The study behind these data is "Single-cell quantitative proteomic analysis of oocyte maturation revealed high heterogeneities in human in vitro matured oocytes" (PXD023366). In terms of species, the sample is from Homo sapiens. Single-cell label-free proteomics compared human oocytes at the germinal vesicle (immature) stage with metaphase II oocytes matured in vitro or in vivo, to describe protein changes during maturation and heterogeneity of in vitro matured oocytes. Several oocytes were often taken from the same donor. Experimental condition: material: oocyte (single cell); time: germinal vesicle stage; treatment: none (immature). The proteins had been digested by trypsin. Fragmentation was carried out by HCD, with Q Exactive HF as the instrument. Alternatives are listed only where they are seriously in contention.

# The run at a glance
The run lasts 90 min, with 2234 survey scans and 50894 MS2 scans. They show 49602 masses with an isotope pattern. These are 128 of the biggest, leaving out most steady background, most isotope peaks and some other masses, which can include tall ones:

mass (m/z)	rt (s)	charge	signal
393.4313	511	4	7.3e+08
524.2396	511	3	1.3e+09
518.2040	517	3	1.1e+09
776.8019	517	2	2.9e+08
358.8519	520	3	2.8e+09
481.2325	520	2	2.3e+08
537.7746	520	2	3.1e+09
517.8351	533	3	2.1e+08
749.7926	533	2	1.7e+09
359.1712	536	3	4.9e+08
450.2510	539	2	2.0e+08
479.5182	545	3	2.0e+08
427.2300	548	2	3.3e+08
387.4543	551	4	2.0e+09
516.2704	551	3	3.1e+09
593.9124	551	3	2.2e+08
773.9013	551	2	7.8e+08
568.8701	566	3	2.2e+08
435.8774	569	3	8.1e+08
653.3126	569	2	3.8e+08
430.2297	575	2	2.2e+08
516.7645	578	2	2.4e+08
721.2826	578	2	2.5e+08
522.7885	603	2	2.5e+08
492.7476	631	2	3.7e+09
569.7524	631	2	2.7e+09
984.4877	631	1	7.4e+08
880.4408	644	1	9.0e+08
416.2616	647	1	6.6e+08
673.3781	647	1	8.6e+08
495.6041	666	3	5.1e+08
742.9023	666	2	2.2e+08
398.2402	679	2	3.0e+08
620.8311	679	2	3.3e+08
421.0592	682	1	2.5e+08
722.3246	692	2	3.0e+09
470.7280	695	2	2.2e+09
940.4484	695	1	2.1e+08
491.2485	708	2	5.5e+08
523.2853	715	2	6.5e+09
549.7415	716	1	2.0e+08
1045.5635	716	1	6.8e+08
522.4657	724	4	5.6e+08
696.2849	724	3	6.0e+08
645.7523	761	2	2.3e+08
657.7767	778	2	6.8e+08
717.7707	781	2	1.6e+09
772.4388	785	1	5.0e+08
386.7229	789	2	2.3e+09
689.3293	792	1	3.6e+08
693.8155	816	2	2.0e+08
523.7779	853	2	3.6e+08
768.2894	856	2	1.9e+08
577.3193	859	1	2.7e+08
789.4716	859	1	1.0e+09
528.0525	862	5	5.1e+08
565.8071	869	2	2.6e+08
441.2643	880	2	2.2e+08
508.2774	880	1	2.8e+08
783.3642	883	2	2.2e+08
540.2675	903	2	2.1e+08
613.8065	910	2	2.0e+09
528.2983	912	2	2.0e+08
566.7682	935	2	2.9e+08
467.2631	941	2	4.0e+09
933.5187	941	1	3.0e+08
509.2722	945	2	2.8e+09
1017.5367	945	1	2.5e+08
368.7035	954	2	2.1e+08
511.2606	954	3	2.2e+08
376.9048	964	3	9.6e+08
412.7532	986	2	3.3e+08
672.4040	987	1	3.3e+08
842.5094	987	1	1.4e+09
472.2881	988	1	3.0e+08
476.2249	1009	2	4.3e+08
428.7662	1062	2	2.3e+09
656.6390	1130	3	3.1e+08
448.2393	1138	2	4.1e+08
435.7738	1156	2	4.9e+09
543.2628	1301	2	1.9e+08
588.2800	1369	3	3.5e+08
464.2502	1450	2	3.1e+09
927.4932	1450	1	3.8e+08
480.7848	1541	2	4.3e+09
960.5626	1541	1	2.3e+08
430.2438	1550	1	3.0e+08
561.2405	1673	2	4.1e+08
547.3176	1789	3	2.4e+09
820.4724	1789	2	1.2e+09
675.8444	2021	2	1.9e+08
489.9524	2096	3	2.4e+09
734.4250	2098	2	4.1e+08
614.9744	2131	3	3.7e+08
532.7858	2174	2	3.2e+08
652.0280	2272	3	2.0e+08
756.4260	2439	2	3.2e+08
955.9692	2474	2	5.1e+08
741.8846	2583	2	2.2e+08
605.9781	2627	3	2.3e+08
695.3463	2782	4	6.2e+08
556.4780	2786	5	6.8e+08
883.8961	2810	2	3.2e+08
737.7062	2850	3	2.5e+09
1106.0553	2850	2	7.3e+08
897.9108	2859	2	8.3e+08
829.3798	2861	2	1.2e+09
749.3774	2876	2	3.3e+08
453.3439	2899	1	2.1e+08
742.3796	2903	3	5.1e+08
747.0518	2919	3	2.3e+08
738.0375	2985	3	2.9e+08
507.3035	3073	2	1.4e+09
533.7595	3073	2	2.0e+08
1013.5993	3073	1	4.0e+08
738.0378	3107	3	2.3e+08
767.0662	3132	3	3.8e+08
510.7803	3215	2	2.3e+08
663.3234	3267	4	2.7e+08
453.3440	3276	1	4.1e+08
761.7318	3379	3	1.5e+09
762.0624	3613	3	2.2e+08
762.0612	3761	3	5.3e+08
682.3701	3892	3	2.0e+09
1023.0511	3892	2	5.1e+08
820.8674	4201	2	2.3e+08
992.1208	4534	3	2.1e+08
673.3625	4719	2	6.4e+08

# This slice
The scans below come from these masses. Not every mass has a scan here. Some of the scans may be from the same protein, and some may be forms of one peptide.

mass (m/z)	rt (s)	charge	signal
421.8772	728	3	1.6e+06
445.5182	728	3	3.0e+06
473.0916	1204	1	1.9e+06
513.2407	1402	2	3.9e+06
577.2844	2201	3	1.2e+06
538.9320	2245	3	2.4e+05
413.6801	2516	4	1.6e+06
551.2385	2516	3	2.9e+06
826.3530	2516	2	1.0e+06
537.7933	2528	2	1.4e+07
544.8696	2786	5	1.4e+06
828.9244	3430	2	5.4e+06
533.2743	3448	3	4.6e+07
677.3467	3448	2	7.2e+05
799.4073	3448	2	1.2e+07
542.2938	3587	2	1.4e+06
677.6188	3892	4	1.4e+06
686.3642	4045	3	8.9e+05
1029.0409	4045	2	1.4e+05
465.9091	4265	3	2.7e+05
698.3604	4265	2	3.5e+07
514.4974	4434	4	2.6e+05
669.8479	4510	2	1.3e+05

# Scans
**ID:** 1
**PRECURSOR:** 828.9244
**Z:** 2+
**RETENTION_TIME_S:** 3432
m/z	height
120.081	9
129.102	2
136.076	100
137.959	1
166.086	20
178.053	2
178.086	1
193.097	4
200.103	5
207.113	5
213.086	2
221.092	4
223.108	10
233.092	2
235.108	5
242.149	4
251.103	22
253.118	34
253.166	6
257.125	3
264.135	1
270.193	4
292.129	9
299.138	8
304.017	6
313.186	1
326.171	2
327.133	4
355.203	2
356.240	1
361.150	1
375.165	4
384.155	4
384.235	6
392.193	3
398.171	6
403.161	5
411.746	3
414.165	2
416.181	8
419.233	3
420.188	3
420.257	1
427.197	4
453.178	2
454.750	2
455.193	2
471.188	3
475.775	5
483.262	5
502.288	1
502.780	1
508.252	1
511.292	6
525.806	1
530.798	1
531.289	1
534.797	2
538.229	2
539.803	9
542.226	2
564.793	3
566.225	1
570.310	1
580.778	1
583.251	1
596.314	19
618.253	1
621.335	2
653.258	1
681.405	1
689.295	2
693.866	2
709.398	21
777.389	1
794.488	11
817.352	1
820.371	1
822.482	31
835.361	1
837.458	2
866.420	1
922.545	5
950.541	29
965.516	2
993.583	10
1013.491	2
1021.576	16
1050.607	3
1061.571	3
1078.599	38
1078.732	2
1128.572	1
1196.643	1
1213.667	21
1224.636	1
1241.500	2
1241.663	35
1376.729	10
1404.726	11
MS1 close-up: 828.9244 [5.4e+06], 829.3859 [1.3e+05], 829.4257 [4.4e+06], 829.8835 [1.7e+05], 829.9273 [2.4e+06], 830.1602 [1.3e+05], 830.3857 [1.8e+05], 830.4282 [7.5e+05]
Annotation: {"y1 +F": 166.09, "y2 +S": 253.12, "y3 +Y": 416.18, "y7": 835.36, "b2 +LR": 270.19, "b3 +N": 384.24, "b5 +PD": 596.31, "b6 +L": 709.40, "b7 +I": 822.48, "b7²⁺": 411.75, "b8 +Q": 950.54, "b8²⁺": 475.78, "b9 +A": 1021.58, "b9²⁺": 511.29, "b10 +G": 1078.60, "b10²⁺": 539.80, "b11 +Y": 1241.66, "b11²⁺": 621.34, "b12 +Y": 1404.73, "y2-H2O": 235.11, "y3-H2O": 398.17, "y5-H2O": 618.25, "y6-H2O": 689.30, "y7-H2O": 817.35, "b2-NH3": 253.17, "b9-H2O²⁺": 502.29, "b9-NH3²⁺": 502.78, "b10-NH3": 1061.57, "b10-H2O²⁺": 530.80, "b10-NH3²⁺": 531.29, "b11-NH3": 1224.64, "b12-H2O²⁺": 693.87, "a3": 356.24, "a6": 681.41, "a7": 794.49, "a8": 922.55, "a9": 993.58, "a10": 1050.61, "a11": 1213.67, "a12": 1376.73, "int. GY-CO": 193.10, "int. QA": 200.10, "int. PD": 213.09, "int. GY": 221.09, "int. YS-CO": 223.11, "int. YS-H2O": 233.09, "int. IQ": 242.15, "int. YS": 251.10, "int. QAG": 257.13, "int. AGY": 292.13, "int. YY-CO": 299.14, "int. IQA": 313.19, "int. PDL": 326.17, "int. YY": 327.13, "int. GYY": 384.16, "int. YYS": 414.17, "int. QAGY": 420.19, "int. AGYY": 455.19, "int. GYYS": 471.19, "imm. F": 120.08, "imm. Y": 136.08}
Ranking:
* LRNPDLIQAGYYSF (99%)
From: NACHT, LRR and PYD domains-containing protein 2 (NLRP2, Q9NX02)

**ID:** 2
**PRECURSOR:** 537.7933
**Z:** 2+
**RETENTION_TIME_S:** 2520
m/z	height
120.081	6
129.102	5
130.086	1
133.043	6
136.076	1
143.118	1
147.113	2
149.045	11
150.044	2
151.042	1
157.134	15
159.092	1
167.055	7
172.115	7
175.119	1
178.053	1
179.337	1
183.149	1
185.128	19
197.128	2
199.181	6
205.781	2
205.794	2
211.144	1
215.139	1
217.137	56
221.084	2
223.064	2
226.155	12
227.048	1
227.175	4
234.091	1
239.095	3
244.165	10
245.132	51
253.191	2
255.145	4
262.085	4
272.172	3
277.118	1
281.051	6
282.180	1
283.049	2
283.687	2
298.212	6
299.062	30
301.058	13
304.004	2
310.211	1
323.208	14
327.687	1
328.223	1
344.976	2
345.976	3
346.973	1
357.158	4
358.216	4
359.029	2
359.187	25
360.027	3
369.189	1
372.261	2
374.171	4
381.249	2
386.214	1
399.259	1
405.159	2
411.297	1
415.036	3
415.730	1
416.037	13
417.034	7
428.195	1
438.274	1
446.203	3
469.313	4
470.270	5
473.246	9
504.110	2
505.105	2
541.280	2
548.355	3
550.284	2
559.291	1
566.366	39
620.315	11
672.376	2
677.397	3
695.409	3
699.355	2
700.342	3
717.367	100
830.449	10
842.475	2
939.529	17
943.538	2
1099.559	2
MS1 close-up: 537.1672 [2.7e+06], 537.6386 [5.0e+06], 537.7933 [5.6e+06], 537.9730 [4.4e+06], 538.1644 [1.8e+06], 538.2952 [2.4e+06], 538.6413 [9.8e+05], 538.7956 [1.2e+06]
Annotation: {"y1 +R": 175.12, "y2 +P": 272.17, "y3 +N": 386.21, "y4 +S": 473.25, "y5 +F": 620.32, "y6 +P": 717.37, "y6²⁺": 359.19, "y7 +I": 830.45, "y7²⁺": 415.73, "y8 +L": 943.54, "b2 +ML": 245.13, "b3 +I": 358.22, "y2-NH3": 255.15, "y3-NH3": 369.19, "y6-H2O": 699.36, "y6-NH3": 700.34, "a2": 217.14, "int. IP-CO": 183.15, "int. LI-CO": 199.18, "int. IP": 211.14, "int. LI": 227.18, "int. PFSN": 446.20, "imm. F": 120.08}
Ranking:
* MLIPFSNPR (99%)
From: NACHT, LRR and PYD domains-containing protein 2 (NLRP2, Q9NX02)

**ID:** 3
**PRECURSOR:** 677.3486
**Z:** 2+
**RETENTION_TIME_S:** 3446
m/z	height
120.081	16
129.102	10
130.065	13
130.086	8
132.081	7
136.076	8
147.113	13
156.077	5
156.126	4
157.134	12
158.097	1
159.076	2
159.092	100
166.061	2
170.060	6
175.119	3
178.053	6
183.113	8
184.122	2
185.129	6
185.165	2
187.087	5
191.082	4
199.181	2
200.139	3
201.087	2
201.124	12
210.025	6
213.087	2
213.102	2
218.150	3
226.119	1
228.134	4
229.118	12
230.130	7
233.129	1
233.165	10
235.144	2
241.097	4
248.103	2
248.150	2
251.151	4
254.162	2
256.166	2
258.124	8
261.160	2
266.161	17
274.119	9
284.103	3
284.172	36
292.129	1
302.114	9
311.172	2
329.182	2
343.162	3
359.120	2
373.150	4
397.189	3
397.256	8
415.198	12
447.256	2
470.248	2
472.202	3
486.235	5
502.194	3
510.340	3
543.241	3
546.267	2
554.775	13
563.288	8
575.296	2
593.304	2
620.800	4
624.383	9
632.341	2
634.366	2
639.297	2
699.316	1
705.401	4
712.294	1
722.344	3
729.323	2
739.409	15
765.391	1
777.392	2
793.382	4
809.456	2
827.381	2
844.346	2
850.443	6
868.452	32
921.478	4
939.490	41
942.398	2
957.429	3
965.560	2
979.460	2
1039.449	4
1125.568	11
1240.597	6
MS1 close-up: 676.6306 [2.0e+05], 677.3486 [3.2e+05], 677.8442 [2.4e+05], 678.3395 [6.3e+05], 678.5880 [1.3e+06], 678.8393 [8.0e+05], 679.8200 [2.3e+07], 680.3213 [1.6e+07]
Annotation: {"y1 +K": 147.11, "y2 +H": 284.17, "y3 +I": 397.26, "y4 +L": 510.34, "y5 +N": 624.38, "y6 +D": 739.41, "y7 +E": 868.45, "y8 +A": 939.49, "y8²⁺": 470.25, "y9 +W": 1125.57, "y9²⁺": 563.29, "y10 +D": 1240.60, "y10²⁺": 620.80, "b2 +LD": 229.12, "b3 +W": 415.20, "b4 +A": 486.24, "b7 +EDN": 844.35, "b8 +L": 957.43, "y1-H2O": 129.10, "y1-NH3": 130.09, "y2-H2O": 266.16, "y7-H2O": 850.44, "y8-H2O": 921.48, "y9-NH3²⁺": 554.78, "b3-H2O": 397.19, "b6-H2O": 712.29, "a2": 201.12, "int. NL-CO": 200.14, "int. AE": 201.09, "int. NL": 228.13, "int. WA-CO": 230.13, "int. IH": 251.15, "int. WA": 258.12, "int. DW-CO": 274.12, "int. DW": 302.11, "int. DNL": 343.16, "int. EDN": 359.12, "int. DWA": 373.15, "int. EDNL": 472.20, "int. DWAE": 502.19, "imm. W": 159.09}
Ranking:
* LDWAEDNLIHK (99%)
From: NACHT, LRR and PYD domains-containing protein 2 (NLRP2, Q9NX02)

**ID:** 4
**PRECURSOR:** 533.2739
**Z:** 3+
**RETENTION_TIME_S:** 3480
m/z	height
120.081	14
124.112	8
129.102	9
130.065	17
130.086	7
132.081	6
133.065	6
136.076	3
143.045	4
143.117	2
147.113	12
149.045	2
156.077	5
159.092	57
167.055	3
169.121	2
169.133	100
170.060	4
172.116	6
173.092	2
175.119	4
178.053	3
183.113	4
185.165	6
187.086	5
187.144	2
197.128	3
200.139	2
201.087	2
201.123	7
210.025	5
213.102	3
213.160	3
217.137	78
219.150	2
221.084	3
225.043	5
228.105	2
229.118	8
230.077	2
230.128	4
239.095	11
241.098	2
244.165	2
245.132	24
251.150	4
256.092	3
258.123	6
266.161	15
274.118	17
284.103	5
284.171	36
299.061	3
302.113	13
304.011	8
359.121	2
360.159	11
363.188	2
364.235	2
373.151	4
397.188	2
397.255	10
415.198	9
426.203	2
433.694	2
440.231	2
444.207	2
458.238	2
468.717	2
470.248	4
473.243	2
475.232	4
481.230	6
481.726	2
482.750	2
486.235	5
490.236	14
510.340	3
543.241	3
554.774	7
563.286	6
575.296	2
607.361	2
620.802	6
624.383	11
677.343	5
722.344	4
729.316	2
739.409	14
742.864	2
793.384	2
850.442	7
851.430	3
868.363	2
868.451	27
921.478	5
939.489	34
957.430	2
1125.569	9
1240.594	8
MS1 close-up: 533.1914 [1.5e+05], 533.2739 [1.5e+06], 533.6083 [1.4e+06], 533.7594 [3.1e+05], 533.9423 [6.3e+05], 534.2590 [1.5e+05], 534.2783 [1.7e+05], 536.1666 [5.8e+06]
Compared with scan 3, the neutral mass is about 244.12 Da heavier. The two peak together, so the shorter may have broken off the longer in the ion source. Recurring here: that scan's y6, y7, y8, y8²⁺, y9, y9²⁺, y10 and y10²⁺. Moved by the same mass: scan 3's b2 to 473.24 (b4 here).
Annotation: {"y1 +K": 147.11, "y2 +H": 284.17, "y3 +I": 397.26, "y4 +L": 510.34, "y5 +N": 624.38, "y6 +D": 739.41, "y7 +E": 868.45, "y8 +A": 939.49, "y8²⁺": 470.25, "y9 +W": 1125.57, "y9²⁺": 563.29, "y10 +D": 1240.59, "y10²⁺": 620.80, "y11²⁺ +L": 677.34, "y12²⁺ +M": 742.86, "b2 +LM": 245.13, "b4 +LD": 473.24, "y1-H2O": 129.10, "y1-NH3": 130.09, "y2-H2O": 266.16, "y5-NH3": 607.36, "y7-H2O": 850.44, "y7-NH3": 851.43, "y8-H2O": 921.48, "y9-NH3²⁺": 554.77, "a2": 217.14, "int. AE-CO": 173.09, "int. AE": 201.09, "int. LD-CO": 201.12, "int. LD": 229.12, "int. DN": 230.08, "int. WA-CO": 230.13, "int. IH": 251.15, "int. WA": 258.12, "int. DW-CO": 274.12, "int. DW": 302.11, "int. EDN": 359.12, "int. MLD": 360.16, "int. LIH": 364.24, "int. DWA": 373.15, "int. LDW": 415.20, "int. LDWA": 486.24, "imm. W": 159.09}
Ranking:
* LMLDWAEDNLIHK (99%)
From: NACHT, LRR and PYD domains-containing protein 2 (NLRP2, Q9NX02)

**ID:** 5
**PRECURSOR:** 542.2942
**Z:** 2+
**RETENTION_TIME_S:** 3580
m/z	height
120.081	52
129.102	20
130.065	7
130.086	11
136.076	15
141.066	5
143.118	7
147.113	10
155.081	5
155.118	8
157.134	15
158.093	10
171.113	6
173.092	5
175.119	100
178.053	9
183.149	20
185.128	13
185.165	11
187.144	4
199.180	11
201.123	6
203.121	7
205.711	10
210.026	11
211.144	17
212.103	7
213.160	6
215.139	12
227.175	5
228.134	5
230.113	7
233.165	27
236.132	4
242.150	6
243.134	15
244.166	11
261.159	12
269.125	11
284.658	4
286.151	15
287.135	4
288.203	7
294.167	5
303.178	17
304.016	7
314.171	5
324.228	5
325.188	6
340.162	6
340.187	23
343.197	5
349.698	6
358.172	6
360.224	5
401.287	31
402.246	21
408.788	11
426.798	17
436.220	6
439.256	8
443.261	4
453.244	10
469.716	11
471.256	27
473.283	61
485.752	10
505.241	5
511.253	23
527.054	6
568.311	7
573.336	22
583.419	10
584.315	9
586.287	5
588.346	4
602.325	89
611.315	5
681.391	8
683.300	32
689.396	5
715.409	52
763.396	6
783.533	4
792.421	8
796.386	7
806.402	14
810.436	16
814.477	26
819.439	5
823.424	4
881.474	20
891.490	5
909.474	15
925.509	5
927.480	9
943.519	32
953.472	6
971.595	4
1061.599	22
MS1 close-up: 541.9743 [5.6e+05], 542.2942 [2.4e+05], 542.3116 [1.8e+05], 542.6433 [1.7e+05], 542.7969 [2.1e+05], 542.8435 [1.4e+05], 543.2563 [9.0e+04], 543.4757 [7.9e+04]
Annotation: {"y1 +R": 175.12, "y2 +L": 288.20, "y3 +I": 401.29, "y5 +GD": 573.34, "y7 +LD[Cation:Na]": 823.42, "y8²⁺ +F": 485.75, "b2 +LF": 261.16, "b4 +LD[Cation:Na]": 511.25, "b6 +GD": 683.30, "b7 +I": 796.39, "b8 +L": 909.47, "y1-NH3": 158.09, "y7-NH3": 806.40, "y8-NH3": 953.47, "a2": 233.17, "a8": 881.47, "imm. F": 120.08}
Ranking:
* LFLDGDILR, carrying a sodium ion in place of a proton (+21.982 Da) at an undetermined site (90%)
From: NACHT, LRR and PYD domains-containing protein 2 (NLRP2, Q9NX02) (or a close relative)

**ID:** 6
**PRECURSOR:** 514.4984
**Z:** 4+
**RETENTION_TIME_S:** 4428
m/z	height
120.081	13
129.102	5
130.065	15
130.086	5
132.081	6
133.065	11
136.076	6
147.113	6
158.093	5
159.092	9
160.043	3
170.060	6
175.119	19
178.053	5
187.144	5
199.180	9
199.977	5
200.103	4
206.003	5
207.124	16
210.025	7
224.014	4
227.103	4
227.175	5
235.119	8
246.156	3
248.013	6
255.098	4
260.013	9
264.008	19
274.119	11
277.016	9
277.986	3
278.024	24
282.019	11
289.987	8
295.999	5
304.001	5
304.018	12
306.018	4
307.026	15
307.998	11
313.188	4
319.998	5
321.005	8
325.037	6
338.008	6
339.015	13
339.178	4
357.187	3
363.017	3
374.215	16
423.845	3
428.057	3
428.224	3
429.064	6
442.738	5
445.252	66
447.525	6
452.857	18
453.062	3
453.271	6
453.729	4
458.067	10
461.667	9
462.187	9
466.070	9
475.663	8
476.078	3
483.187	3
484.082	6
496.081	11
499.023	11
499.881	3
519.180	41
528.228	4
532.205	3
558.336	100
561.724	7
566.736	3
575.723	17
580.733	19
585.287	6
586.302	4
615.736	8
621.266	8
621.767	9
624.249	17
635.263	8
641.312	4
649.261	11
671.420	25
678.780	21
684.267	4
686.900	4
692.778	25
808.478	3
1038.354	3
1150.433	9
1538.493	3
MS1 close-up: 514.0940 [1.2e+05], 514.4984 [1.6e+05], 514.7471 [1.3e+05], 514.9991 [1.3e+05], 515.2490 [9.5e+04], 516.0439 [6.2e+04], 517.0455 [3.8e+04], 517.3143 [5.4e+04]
Annotation: {"y1 +R": 175.12, "y2 +A": 246.16, "y3 +Q": 374.22, "y4 +A": 445.25, "y5 +L": 558.34, "y6 +I": 671.42, "y7 +H": 808.48, "y8²⁺ +P": 453.27, "y10²⁺ +D[Cation:K]I": 586.30, "y15³⁺": 585.29, "b11²⁺": 692.78, "y1-NH3": 158.09, "y3-NH3": 357.19, "y4-NH3": 428.22, "b11-NH3²⁺": 684.27, "a2": 274.12, "int. LAQ": 313.19, "imm. W": 159.09}
Ranking:
* DWPELQDDIPHILAQAR and a potassium ion in place of a proton (+37.956 Da), position not fixed by the fragments (90%)
From: NACHT, LRR and PYD domains-containing protein 2 (NLRP2, Q9NX02)

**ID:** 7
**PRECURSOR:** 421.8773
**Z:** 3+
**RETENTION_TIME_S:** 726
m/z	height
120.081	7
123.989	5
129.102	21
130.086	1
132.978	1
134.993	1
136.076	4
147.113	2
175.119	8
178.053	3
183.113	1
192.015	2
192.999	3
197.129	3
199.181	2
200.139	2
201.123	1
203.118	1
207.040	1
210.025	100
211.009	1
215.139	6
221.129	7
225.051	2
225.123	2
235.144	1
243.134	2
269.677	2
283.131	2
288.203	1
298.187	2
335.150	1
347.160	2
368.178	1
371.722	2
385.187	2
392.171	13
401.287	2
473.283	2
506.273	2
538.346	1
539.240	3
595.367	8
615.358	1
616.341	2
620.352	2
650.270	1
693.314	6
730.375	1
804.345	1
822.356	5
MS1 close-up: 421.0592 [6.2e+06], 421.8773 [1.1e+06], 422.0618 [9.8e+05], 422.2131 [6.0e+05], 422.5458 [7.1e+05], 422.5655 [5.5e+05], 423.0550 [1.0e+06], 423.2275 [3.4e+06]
Annotation: {"y1 +R": 175.12, "y2 +C[Carbamidomethyl]": 335.15, "y3 +G": 392.17, "y4 +F": 539.24, "y6 +AT[Dehydrated]": 693.31, "y6²⁺": 347.16, "y7 +E": 822.36, "b2 +AK": 200.14, "y7-H2O": 804.35, "b2-NH3": 183.11, "imm. F": 120.08}
Ranking:
* AKELEAT[Dehydrated]FGC[Carbamidomethyl]R (85%)
* something unlisted (15%)
From: NACHT, LRR and PYD domains-containing protein 2 (NLRP2, Q9NX02) (or a close relative)

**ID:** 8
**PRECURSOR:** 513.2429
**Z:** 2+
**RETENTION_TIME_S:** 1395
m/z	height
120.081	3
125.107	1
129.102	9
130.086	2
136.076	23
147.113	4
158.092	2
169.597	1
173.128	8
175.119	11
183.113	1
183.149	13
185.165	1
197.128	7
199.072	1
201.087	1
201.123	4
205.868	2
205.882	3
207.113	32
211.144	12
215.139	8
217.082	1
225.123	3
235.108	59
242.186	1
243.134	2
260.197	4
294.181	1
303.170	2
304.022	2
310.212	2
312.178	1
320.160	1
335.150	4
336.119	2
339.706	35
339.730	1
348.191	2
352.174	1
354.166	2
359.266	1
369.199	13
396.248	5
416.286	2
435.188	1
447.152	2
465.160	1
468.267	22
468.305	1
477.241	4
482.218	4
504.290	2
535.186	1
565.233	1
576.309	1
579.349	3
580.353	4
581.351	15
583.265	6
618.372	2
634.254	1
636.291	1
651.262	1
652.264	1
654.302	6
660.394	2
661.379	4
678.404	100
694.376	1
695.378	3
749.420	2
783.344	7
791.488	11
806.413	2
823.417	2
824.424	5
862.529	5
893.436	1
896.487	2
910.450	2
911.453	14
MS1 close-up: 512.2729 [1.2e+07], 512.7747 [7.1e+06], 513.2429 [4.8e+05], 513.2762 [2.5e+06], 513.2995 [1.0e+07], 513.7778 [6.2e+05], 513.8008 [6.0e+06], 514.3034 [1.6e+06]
Annotation: {"y1 +R": 175.12, "y3 +GC": 335.15, "y4 +F": 482.22, "y5 +T": 583.27, "y6 +A": 654.30, "y7 +E": 783.34, "b2 +EL": 243.13, "y1-NH3": 158.09, "y6-H2O": 636.29, "b2-H2O": 225.12, "b3-H2O": 354.17, "a2": 215.14, "imm. F": 120.08}
Ranking:
* ELEATFGCR (90%)
From: NACHT, LRR and PYD domains-containing protein 2 (NLRP2, Q9NX02) (or a close relative)

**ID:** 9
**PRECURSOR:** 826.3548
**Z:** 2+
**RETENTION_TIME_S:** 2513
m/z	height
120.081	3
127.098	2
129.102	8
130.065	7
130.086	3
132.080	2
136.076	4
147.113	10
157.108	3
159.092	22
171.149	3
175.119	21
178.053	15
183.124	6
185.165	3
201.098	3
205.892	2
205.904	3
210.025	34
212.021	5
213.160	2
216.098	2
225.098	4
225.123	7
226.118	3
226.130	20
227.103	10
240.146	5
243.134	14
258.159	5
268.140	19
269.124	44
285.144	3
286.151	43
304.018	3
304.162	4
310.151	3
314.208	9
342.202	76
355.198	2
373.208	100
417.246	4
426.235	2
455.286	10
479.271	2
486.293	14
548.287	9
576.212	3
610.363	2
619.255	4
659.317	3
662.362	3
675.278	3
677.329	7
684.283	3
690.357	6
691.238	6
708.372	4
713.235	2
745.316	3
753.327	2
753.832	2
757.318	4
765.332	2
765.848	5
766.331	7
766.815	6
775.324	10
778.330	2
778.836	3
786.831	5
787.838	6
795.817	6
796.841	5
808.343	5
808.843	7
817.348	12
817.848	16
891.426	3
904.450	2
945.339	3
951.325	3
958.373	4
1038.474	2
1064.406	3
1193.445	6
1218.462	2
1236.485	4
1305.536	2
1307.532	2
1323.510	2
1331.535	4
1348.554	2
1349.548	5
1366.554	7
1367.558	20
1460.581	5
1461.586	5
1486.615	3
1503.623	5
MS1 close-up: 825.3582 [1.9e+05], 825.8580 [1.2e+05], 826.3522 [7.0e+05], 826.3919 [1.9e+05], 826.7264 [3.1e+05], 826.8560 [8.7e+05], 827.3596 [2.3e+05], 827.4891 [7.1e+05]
Annotation: {"y1 +R": 175.12, "y2 +E": 304.16, "y3 +L": 417.25, "y4 +M": 548.29, "y5 +E": 677.33, "y7 +VD": 891.43, "y11": 1366.55, "b2 +ER": 286.15, "b11": 1348.55, "y1-H2O": 157.11, "y5-H2O": 659.32, "y6-NH3": 775.32, "b2-H2O": 268.14, "b2-NH3": 269.12, "a2": 258.16, "p-H2O²⁺": 817.35, "p-H2O²⁺ M+1": 817.85}
Ranking:
* ERPPLDVDEMLER + an iron(III) ion in place of three protons (+52.911 Da) (site open) (90%)
From: NACHT, LRR and PYD domains-containing protein 2 (NLRP2, Q9NX02)

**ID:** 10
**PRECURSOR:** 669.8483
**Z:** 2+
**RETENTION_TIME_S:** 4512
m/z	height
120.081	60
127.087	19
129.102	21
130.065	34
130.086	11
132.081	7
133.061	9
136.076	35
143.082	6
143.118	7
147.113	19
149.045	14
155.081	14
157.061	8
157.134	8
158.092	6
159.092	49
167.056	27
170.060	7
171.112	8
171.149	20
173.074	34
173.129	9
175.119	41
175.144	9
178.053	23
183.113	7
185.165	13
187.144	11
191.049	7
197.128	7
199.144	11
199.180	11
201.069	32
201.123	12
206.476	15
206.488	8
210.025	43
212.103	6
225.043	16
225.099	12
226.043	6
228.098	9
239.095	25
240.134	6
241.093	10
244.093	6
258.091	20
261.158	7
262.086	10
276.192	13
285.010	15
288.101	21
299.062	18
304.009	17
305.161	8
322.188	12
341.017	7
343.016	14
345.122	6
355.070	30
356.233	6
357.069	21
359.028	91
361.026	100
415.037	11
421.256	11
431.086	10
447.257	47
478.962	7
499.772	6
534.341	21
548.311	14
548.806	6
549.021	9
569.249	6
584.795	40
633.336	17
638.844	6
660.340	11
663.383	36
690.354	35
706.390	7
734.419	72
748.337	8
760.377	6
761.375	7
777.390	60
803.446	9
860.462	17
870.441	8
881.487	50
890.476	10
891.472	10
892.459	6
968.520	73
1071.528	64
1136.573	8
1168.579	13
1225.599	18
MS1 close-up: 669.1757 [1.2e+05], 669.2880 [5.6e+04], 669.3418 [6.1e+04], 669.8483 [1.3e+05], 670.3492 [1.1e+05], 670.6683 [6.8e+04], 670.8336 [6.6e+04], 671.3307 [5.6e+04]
Annotation: {"y1 +R": 175.12, "y2 +F": 322.19, "y3 +V": 421.26, "y4 +L": 534.34, "y5 +E": 663.38, "y6 +A": 734.42, "y7 +F": 881.49, "y8 +S": 968.52, "y9 +C": 1071.53, "y10 +P": 1168.58, "y10²⁺": 584.80, "y11 +G": 1225.60, "b2 +LG": 171.11, "y1-NH3": 158.09, "y2-NH3": 305.16, "a2": 143.12, "int. GPC": 258.09, "int. PCS": 288.10, "int. GPCS": 345.12, "imm. F": 120.08}
Ranking:
* LGPCSFAELVFR (99%)
From: NACHT, LRR and PYD domains-containing protein 2 (NLRP2, Q9NX02)

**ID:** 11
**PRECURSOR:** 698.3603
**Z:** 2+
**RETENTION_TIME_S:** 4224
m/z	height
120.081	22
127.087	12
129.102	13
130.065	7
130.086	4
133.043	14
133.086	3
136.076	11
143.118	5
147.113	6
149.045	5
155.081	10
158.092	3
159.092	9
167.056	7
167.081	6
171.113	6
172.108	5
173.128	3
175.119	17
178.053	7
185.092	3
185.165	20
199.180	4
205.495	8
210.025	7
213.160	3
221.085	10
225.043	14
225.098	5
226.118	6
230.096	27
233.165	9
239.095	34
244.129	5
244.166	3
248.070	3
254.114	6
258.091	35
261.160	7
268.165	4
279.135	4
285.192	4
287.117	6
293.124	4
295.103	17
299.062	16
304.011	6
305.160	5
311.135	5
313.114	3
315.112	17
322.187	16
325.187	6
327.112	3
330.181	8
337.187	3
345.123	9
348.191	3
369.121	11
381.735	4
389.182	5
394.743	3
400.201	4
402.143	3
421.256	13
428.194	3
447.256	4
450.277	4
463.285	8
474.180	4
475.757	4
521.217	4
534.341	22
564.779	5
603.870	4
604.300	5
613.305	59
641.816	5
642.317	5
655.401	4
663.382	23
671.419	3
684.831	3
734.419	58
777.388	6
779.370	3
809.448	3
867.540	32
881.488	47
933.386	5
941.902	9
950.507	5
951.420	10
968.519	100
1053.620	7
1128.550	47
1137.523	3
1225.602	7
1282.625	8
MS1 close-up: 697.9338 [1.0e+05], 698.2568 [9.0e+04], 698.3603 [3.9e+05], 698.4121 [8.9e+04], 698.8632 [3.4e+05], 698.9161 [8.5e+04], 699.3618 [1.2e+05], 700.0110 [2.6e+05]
Compared with scan 10, this peptide measures about 57.02 Da heavier. Recurring here: that scan's y1, y2, y3, y4, y5, y6, y7 and y8. Moved by the same mass, divided by the ion's charge: scan 10's y9 to 1128.55, y10 to 1225.60, y10²⁺ to 613.31, y11 to 1282.63.
Annotation: {"y1 +R": 175.12, "y2 +F": 322.19, "y3 +V": 421.26, "y4 +L": 534.34, "y5 +E": 663.38, "y6 +A": 734.42, "y7 +F": 881.49, "y8 +S": 968.52, "y9 +C[Carbamidomethyl]": 1128.55, "y9²⁺": 564.78, "y10 +P": 1225.60, "y10²⁺": 613.31, "y11 +G": 1282.63, "y11²⁺": 641.82, "b2 +LG": 171.11, "b3 +P": 268.17, "b4 +C[Carbamidomethyl]": 428.19, "y1-NH3": 158.09, "y2-NH3": 305.16, "y8-H2O": 950.51, "y8-H2O²⁺": 475.76, "y10-H2O²⁺": 604.30, "a2": 143.12, "a4": 400.20, "int. GP-CO": 127.09, "int. GP": 155.08, "int. LV-CO": 185.17, "int. LV": 213.16, "int. PC[Carbamidomethyl]-CO": 230.10, "int. C[Carbamidomethyl]S": 248.07, "int. PC[Carbamidomethyl]": 258.09, "int. GPC[Carbamidomethyl]": 315.11, "int. PC[Carbamidomethyl]S-H2O": 327.11, "int. PC[Carbamidomethyl]S": 345.12, "int. GPC[Carbamidomethyl]S": 402.14, "imm. F": 120.08, "imm. C(cam)": 133.04, "y11²⁺ M+1": 642.32}
Ranking:
* LGPC[Carbamidomethyl]SFAELVFR (99%)
From: NACHT, LRR and PYD domains-containing protein 2 (NLRP2, Q9NX02)

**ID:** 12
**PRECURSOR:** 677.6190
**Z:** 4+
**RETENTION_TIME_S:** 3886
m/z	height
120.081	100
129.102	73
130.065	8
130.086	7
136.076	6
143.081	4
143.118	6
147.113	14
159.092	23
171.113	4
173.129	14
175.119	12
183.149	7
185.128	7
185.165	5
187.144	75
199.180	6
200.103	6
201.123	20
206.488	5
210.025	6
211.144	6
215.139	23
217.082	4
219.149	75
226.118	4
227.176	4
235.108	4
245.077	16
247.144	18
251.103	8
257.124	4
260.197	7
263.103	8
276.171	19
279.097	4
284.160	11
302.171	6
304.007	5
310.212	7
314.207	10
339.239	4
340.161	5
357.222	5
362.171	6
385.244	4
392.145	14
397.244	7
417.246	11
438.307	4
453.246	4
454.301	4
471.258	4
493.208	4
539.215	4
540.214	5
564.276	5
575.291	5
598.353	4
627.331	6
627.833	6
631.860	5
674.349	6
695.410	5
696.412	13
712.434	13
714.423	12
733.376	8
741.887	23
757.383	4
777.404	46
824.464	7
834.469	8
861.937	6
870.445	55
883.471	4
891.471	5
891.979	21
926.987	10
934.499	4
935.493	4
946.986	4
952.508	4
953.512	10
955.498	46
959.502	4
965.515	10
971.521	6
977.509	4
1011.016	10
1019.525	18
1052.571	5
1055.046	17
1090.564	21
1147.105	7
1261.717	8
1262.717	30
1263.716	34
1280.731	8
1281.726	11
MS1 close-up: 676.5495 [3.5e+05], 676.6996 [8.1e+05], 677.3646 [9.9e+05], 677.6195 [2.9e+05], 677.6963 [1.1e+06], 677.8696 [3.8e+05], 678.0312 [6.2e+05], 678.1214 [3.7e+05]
Annotation: {"y1 +R": 175.12, "y3 +LE": 417.25, "y10²⁺": 627.33, "y12²⁺ +QT": 741.89, "y13²⁺ +A": 777.40, "y14²⁺ +W": 870.45, "y15²⁺ +L": 926.99, "y16²⁺ +G": 955.50, "y17²⁺ +Q": 1019.53, "y18²⁺ +A": 1055.05, "y19²⁺ +A": 1090.56, "y20²⁺ +L": 1147.11, "b2 +TL": 215.14, "b3 +S": 302.17, "y12-NH3²⁺": 733.38, "y14-NH3²⁺": 861.94, "y16-NH3²⁺": 946.99, "y17-NH3²⁺": 1011.02, "b3-H2O": 284.16, "b4-H2O": 397.24, "a2": 187.14, "int. AQG": 257.12, "int. LSL": 314.21, "int. SLLA": 385.24, "imm. W": 159.09, "y10²⁺ M+1": 627.83}
Ranking:
* TLSLLAAQGLWAQTSVLHREDLER (99%)
From: NACHT, LRR and PYD domains-containing protein 2 (NLRP2, Q9NX02)

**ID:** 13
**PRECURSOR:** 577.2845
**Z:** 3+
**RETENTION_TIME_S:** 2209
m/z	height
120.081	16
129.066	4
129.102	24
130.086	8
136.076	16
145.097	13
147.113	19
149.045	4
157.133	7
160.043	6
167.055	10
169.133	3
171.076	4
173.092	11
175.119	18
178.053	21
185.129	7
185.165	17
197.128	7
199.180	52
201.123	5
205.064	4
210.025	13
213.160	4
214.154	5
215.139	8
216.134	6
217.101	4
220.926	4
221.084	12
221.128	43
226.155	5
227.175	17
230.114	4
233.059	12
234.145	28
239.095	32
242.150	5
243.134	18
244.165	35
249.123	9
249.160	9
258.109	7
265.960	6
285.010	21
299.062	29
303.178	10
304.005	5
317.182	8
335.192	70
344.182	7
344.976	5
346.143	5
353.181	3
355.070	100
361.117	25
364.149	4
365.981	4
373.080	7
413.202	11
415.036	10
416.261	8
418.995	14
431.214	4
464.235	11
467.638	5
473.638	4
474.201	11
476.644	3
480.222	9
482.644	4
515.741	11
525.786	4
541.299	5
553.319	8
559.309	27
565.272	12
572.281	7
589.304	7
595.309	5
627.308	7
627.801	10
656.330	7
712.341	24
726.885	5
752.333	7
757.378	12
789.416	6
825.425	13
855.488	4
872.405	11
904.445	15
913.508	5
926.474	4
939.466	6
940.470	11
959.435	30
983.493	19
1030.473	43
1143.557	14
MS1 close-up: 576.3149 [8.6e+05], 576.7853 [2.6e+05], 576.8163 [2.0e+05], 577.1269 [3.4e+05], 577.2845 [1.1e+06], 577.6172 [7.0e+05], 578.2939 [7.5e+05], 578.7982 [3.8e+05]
Annotation: {"y1 +R": 175.12, "y2 +Q": 303.18, "y3 +L": 416.26, "y4 +H": 553.32, "y5 +C": 656.33, "y6 +T": 757.38, "y7 +D": 872.41, "y8 +S": 959.44, "y8²⁺": 480.22, "y9 +A": 1030.47, "y9²⁺": 515.74, "y10 +I": 1143.56, "y10²⁺": 572.28, "y13²⁺ +CEQ": 752.33, "b2 +IL": 227.18, "y11-H2O²⁺": 627.31, "y11-NH3²⁺": 627.80, "a2": 199.18, "int. LCE": 346.14, "int. CEQ": 361.12, "int. LCEQ": 474.20}
Ranking:
* ILCEQIASDTCHLQR (99%)
From: NACHT, LRR and PYD domains-containing protein 2 (NLRP2, Q9NX02)

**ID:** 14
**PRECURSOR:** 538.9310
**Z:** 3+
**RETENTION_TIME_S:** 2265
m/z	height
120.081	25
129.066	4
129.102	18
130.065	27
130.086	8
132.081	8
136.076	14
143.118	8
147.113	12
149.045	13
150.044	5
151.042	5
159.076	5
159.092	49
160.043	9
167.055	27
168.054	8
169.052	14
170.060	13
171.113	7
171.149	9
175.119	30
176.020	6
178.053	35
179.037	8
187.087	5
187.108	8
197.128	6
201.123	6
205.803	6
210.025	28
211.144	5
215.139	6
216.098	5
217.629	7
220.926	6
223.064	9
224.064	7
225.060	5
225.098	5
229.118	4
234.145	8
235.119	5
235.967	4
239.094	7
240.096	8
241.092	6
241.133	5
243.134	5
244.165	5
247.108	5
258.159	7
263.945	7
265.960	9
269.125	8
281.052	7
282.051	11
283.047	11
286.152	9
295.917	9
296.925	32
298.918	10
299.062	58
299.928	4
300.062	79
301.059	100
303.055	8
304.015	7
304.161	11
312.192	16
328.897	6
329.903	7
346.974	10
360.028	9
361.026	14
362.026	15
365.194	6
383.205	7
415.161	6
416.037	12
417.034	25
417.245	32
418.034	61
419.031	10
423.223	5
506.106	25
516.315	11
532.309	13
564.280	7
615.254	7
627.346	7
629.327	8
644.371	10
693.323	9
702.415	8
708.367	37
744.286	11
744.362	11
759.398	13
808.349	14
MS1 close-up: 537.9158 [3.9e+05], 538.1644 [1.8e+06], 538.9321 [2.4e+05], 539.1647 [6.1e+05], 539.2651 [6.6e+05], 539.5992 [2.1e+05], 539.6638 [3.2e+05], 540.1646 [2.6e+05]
Against scan 9, this peptide measures about 36.92 Da lighter. The peaks in common include that scan's b2, y1, y2 and y3.
Annotation: {"y1 +R": 175.12, "y2 +E": 304.16, "y3 +L": 417.25, "y4 +M[Oxidation]": 564.28, "y5 +E": 693.32, "y6 +D": 808.35, "b2 +ER": 286.15, "b3 +P": 383.21, "b6 +PLD": 708.37, "y5-CH4SO": 629.33, "b2-NH3": 269.13, "b3-H2O": 365.19, "a2": 258.16}
Ranking:
* ERPPLDVDEM[Oxidation]LER (90%)
From: NACHT, LRR and PYD domains-containing protein 2 (NLRP2, Q9NX02)

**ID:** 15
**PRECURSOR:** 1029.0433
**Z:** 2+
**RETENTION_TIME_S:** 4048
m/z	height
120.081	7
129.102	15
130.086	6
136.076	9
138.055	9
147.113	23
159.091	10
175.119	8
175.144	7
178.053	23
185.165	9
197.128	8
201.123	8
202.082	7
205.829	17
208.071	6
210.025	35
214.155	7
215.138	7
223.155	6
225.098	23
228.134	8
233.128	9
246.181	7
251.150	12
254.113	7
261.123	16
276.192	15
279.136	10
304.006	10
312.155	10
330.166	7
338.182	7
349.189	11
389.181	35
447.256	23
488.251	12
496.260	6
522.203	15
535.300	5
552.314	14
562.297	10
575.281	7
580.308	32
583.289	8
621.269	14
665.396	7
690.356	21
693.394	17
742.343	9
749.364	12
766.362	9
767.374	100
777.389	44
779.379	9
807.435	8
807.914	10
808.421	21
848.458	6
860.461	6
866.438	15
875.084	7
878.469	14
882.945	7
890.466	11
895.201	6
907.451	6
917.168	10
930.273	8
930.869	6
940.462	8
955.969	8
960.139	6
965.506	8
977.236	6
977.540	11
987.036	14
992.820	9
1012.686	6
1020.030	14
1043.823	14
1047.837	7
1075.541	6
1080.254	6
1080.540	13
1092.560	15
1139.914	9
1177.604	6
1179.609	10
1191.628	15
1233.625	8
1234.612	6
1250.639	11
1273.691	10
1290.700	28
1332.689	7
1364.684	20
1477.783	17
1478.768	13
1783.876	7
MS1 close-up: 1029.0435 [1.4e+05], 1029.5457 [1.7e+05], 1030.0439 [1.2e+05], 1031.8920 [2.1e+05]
Annotation: {"y1 +K": 147.11, "y2 +V": 246.18, "y3 +C": 349.19, "y4 +F": 496.26, "y5 +S": 583.29, "y7 +PS": 767.37, "y8 +V": 866.44, "y9 +V": 965.51, "y10 +D": 1080.54, "y11 +V": 1179.61, "y12 +A": 1250.64, "y13 +N": 1364.68, "y14 +L": 1477.78, "y15²⁺ +H": 807.91, "b3 +EIS": 330.17, "b5 +LH": 580.31, "b6 +L": 693.39, "b7 +N": 807.44, "b8 +A": 878.47, "b9 +V": 977.54, "b10 +D": 1092.56, "b11 +V": 1191.63, "b12 +V": 1290.70, "y1-H2O": 129.10, "y1-NH3": 130.09, "y7-H2O": 749.36, "y12-NH3": 1233.63, "b3-H2O": 312.16, "b5-H2O": 562.30, "b8-H2O": 860.46, "b10-NH3": 1075.54, "b12-NH3": 1273.69, "a2": 215.14, "a5": 552.31, "a6": 665.40, "p-H2O²⁺": 1020.03, "int. VP": 197.13, "int. IS": 201.12, "int. LH-CO": 223.16, "int. LN": 228.13, "int. LH": 251.15, "int. SLH": 338.18, "int. PSSFC": 522.20, "int. PSSFCV": 621.27, "imm. F": 120.08}
Ranking:
* EISLHLNAVDVVPSSFCVK (99%)
From: NACHT, LRR and PYD domains-containing protein 2 (NLRP2, Q9NX02)

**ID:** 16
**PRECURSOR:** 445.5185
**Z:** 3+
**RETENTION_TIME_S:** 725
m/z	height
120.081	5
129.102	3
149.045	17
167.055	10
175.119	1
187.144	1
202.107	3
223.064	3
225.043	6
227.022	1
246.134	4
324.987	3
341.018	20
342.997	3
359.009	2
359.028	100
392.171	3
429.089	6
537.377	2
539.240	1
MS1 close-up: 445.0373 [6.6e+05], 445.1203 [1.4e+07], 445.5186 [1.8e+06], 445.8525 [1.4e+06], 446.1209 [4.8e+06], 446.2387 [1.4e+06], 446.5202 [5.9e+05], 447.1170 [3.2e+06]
Annotation: {"y1 +R": 175.12, "y3 +GC[Carbamidomethyl]": 392.17, "y4 +F": 539.24, "imm. F": 120.08}
Ranking:
* AKELEATFGC[Carbamidomethyl]R and an iron(III) ion in place of three protons (+52.911 Da), position not fixed by the fragments (40%)
* something unlisted (60%)
From: NACHT, LRR and PYD domains-containing protein 2 (NLRP2, Q9NX02) (or a close relative), if the peptide is right

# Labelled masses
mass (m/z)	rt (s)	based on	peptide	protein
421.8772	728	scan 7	AKELEAT[Dehydrated]FGC[Carbamidomethyl]R	NLRP2 (or a close relative)
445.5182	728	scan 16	AKELEATFGC[Carbamidomethyl]R with an iron(III) ion in place of three protons (+52.911 Da); the site is not settled (only a guess)	NLRP2 (or a close relative), if the peptide is right
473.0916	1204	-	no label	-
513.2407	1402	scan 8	ELEATFGCR	NLRP2 (or a close relative)
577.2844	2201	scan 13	ILCEQIASDTCHLQR	NLRP2
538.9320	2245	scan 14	ERPPLDVDEM[Oxidation]LER	NLRP2
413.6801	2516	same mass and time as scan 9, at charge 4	ERPPLDVDEMLER, carrying an iron(III) ion in place of three protons (+52.911 Da) at an undetermined site	NLRP2
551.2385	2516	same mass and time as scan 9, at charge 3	ERPPLDVDEMLER + an iron(III) ion in place of three protons (+52.911 Da) (site open)	NLRP2
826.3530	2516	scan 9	ERPPLDVDEMLER and an iron(III) ion in place of three protons (+52.911 Da), position not fixed by the fragments	NLRP2
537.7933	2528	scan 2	MLIPFSNPR	NLRP2
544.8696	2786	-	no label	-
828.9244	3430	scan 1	LRNPDLIQAGYYSF	NLRP2
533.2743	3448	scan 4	LMLDWAEDNLIHK	NLRP2
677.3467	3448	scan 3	LDWAEDNLIHK	NLRP2
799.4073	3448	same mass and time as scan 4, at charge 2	LMLDWAEDNLIHK	NLRP2
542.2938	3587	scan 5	LFLDGDILR with a sodium ion in place of a proton (+21.982 Da); the site is not settled	NLRP2 (or a close relative)
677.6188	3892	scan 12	TLSLLAAQGLWAQTSVLHREDLER	NLRP2
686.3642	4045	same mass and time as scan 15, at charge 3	EISLHLNAVDVVPSSFCVK	NLRP2
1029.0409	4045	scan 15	EISLHLNAVDVVPSSFCVK	NLRP2
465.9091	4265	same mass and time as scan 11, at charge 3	LGPC[Carbamidomethyl]SFAELVFR	NLRP2
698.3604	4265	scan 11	LGPC[Carbamidomethyl]SFAELVFR	NLRP2
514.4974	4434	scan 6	DWPELQDDIPHILAQAR + a potassium ion in place of a proton (+37.956 Da) (site open)	NLRP2
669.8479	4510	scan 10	LGPCSFAELVFR	NLRP2

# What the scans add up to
- Scans 1, 2, 3, 4, 5, 6, 7, 8, 9, 10, 11, 12, 13, 14 and 15: 13 peptides of NACHT, LRR and PYD domains-containing protein 2 (NLRP2, Q9NX02). These scans cover residues 114-126, 191-199, 226-238, 253-281, 449-472, 482-490, 545-558, 566-576, 627-645 and 718-732 of its 1062 residues. 3 of the peptides could also come from a close relative. Scan 16 may belong here too.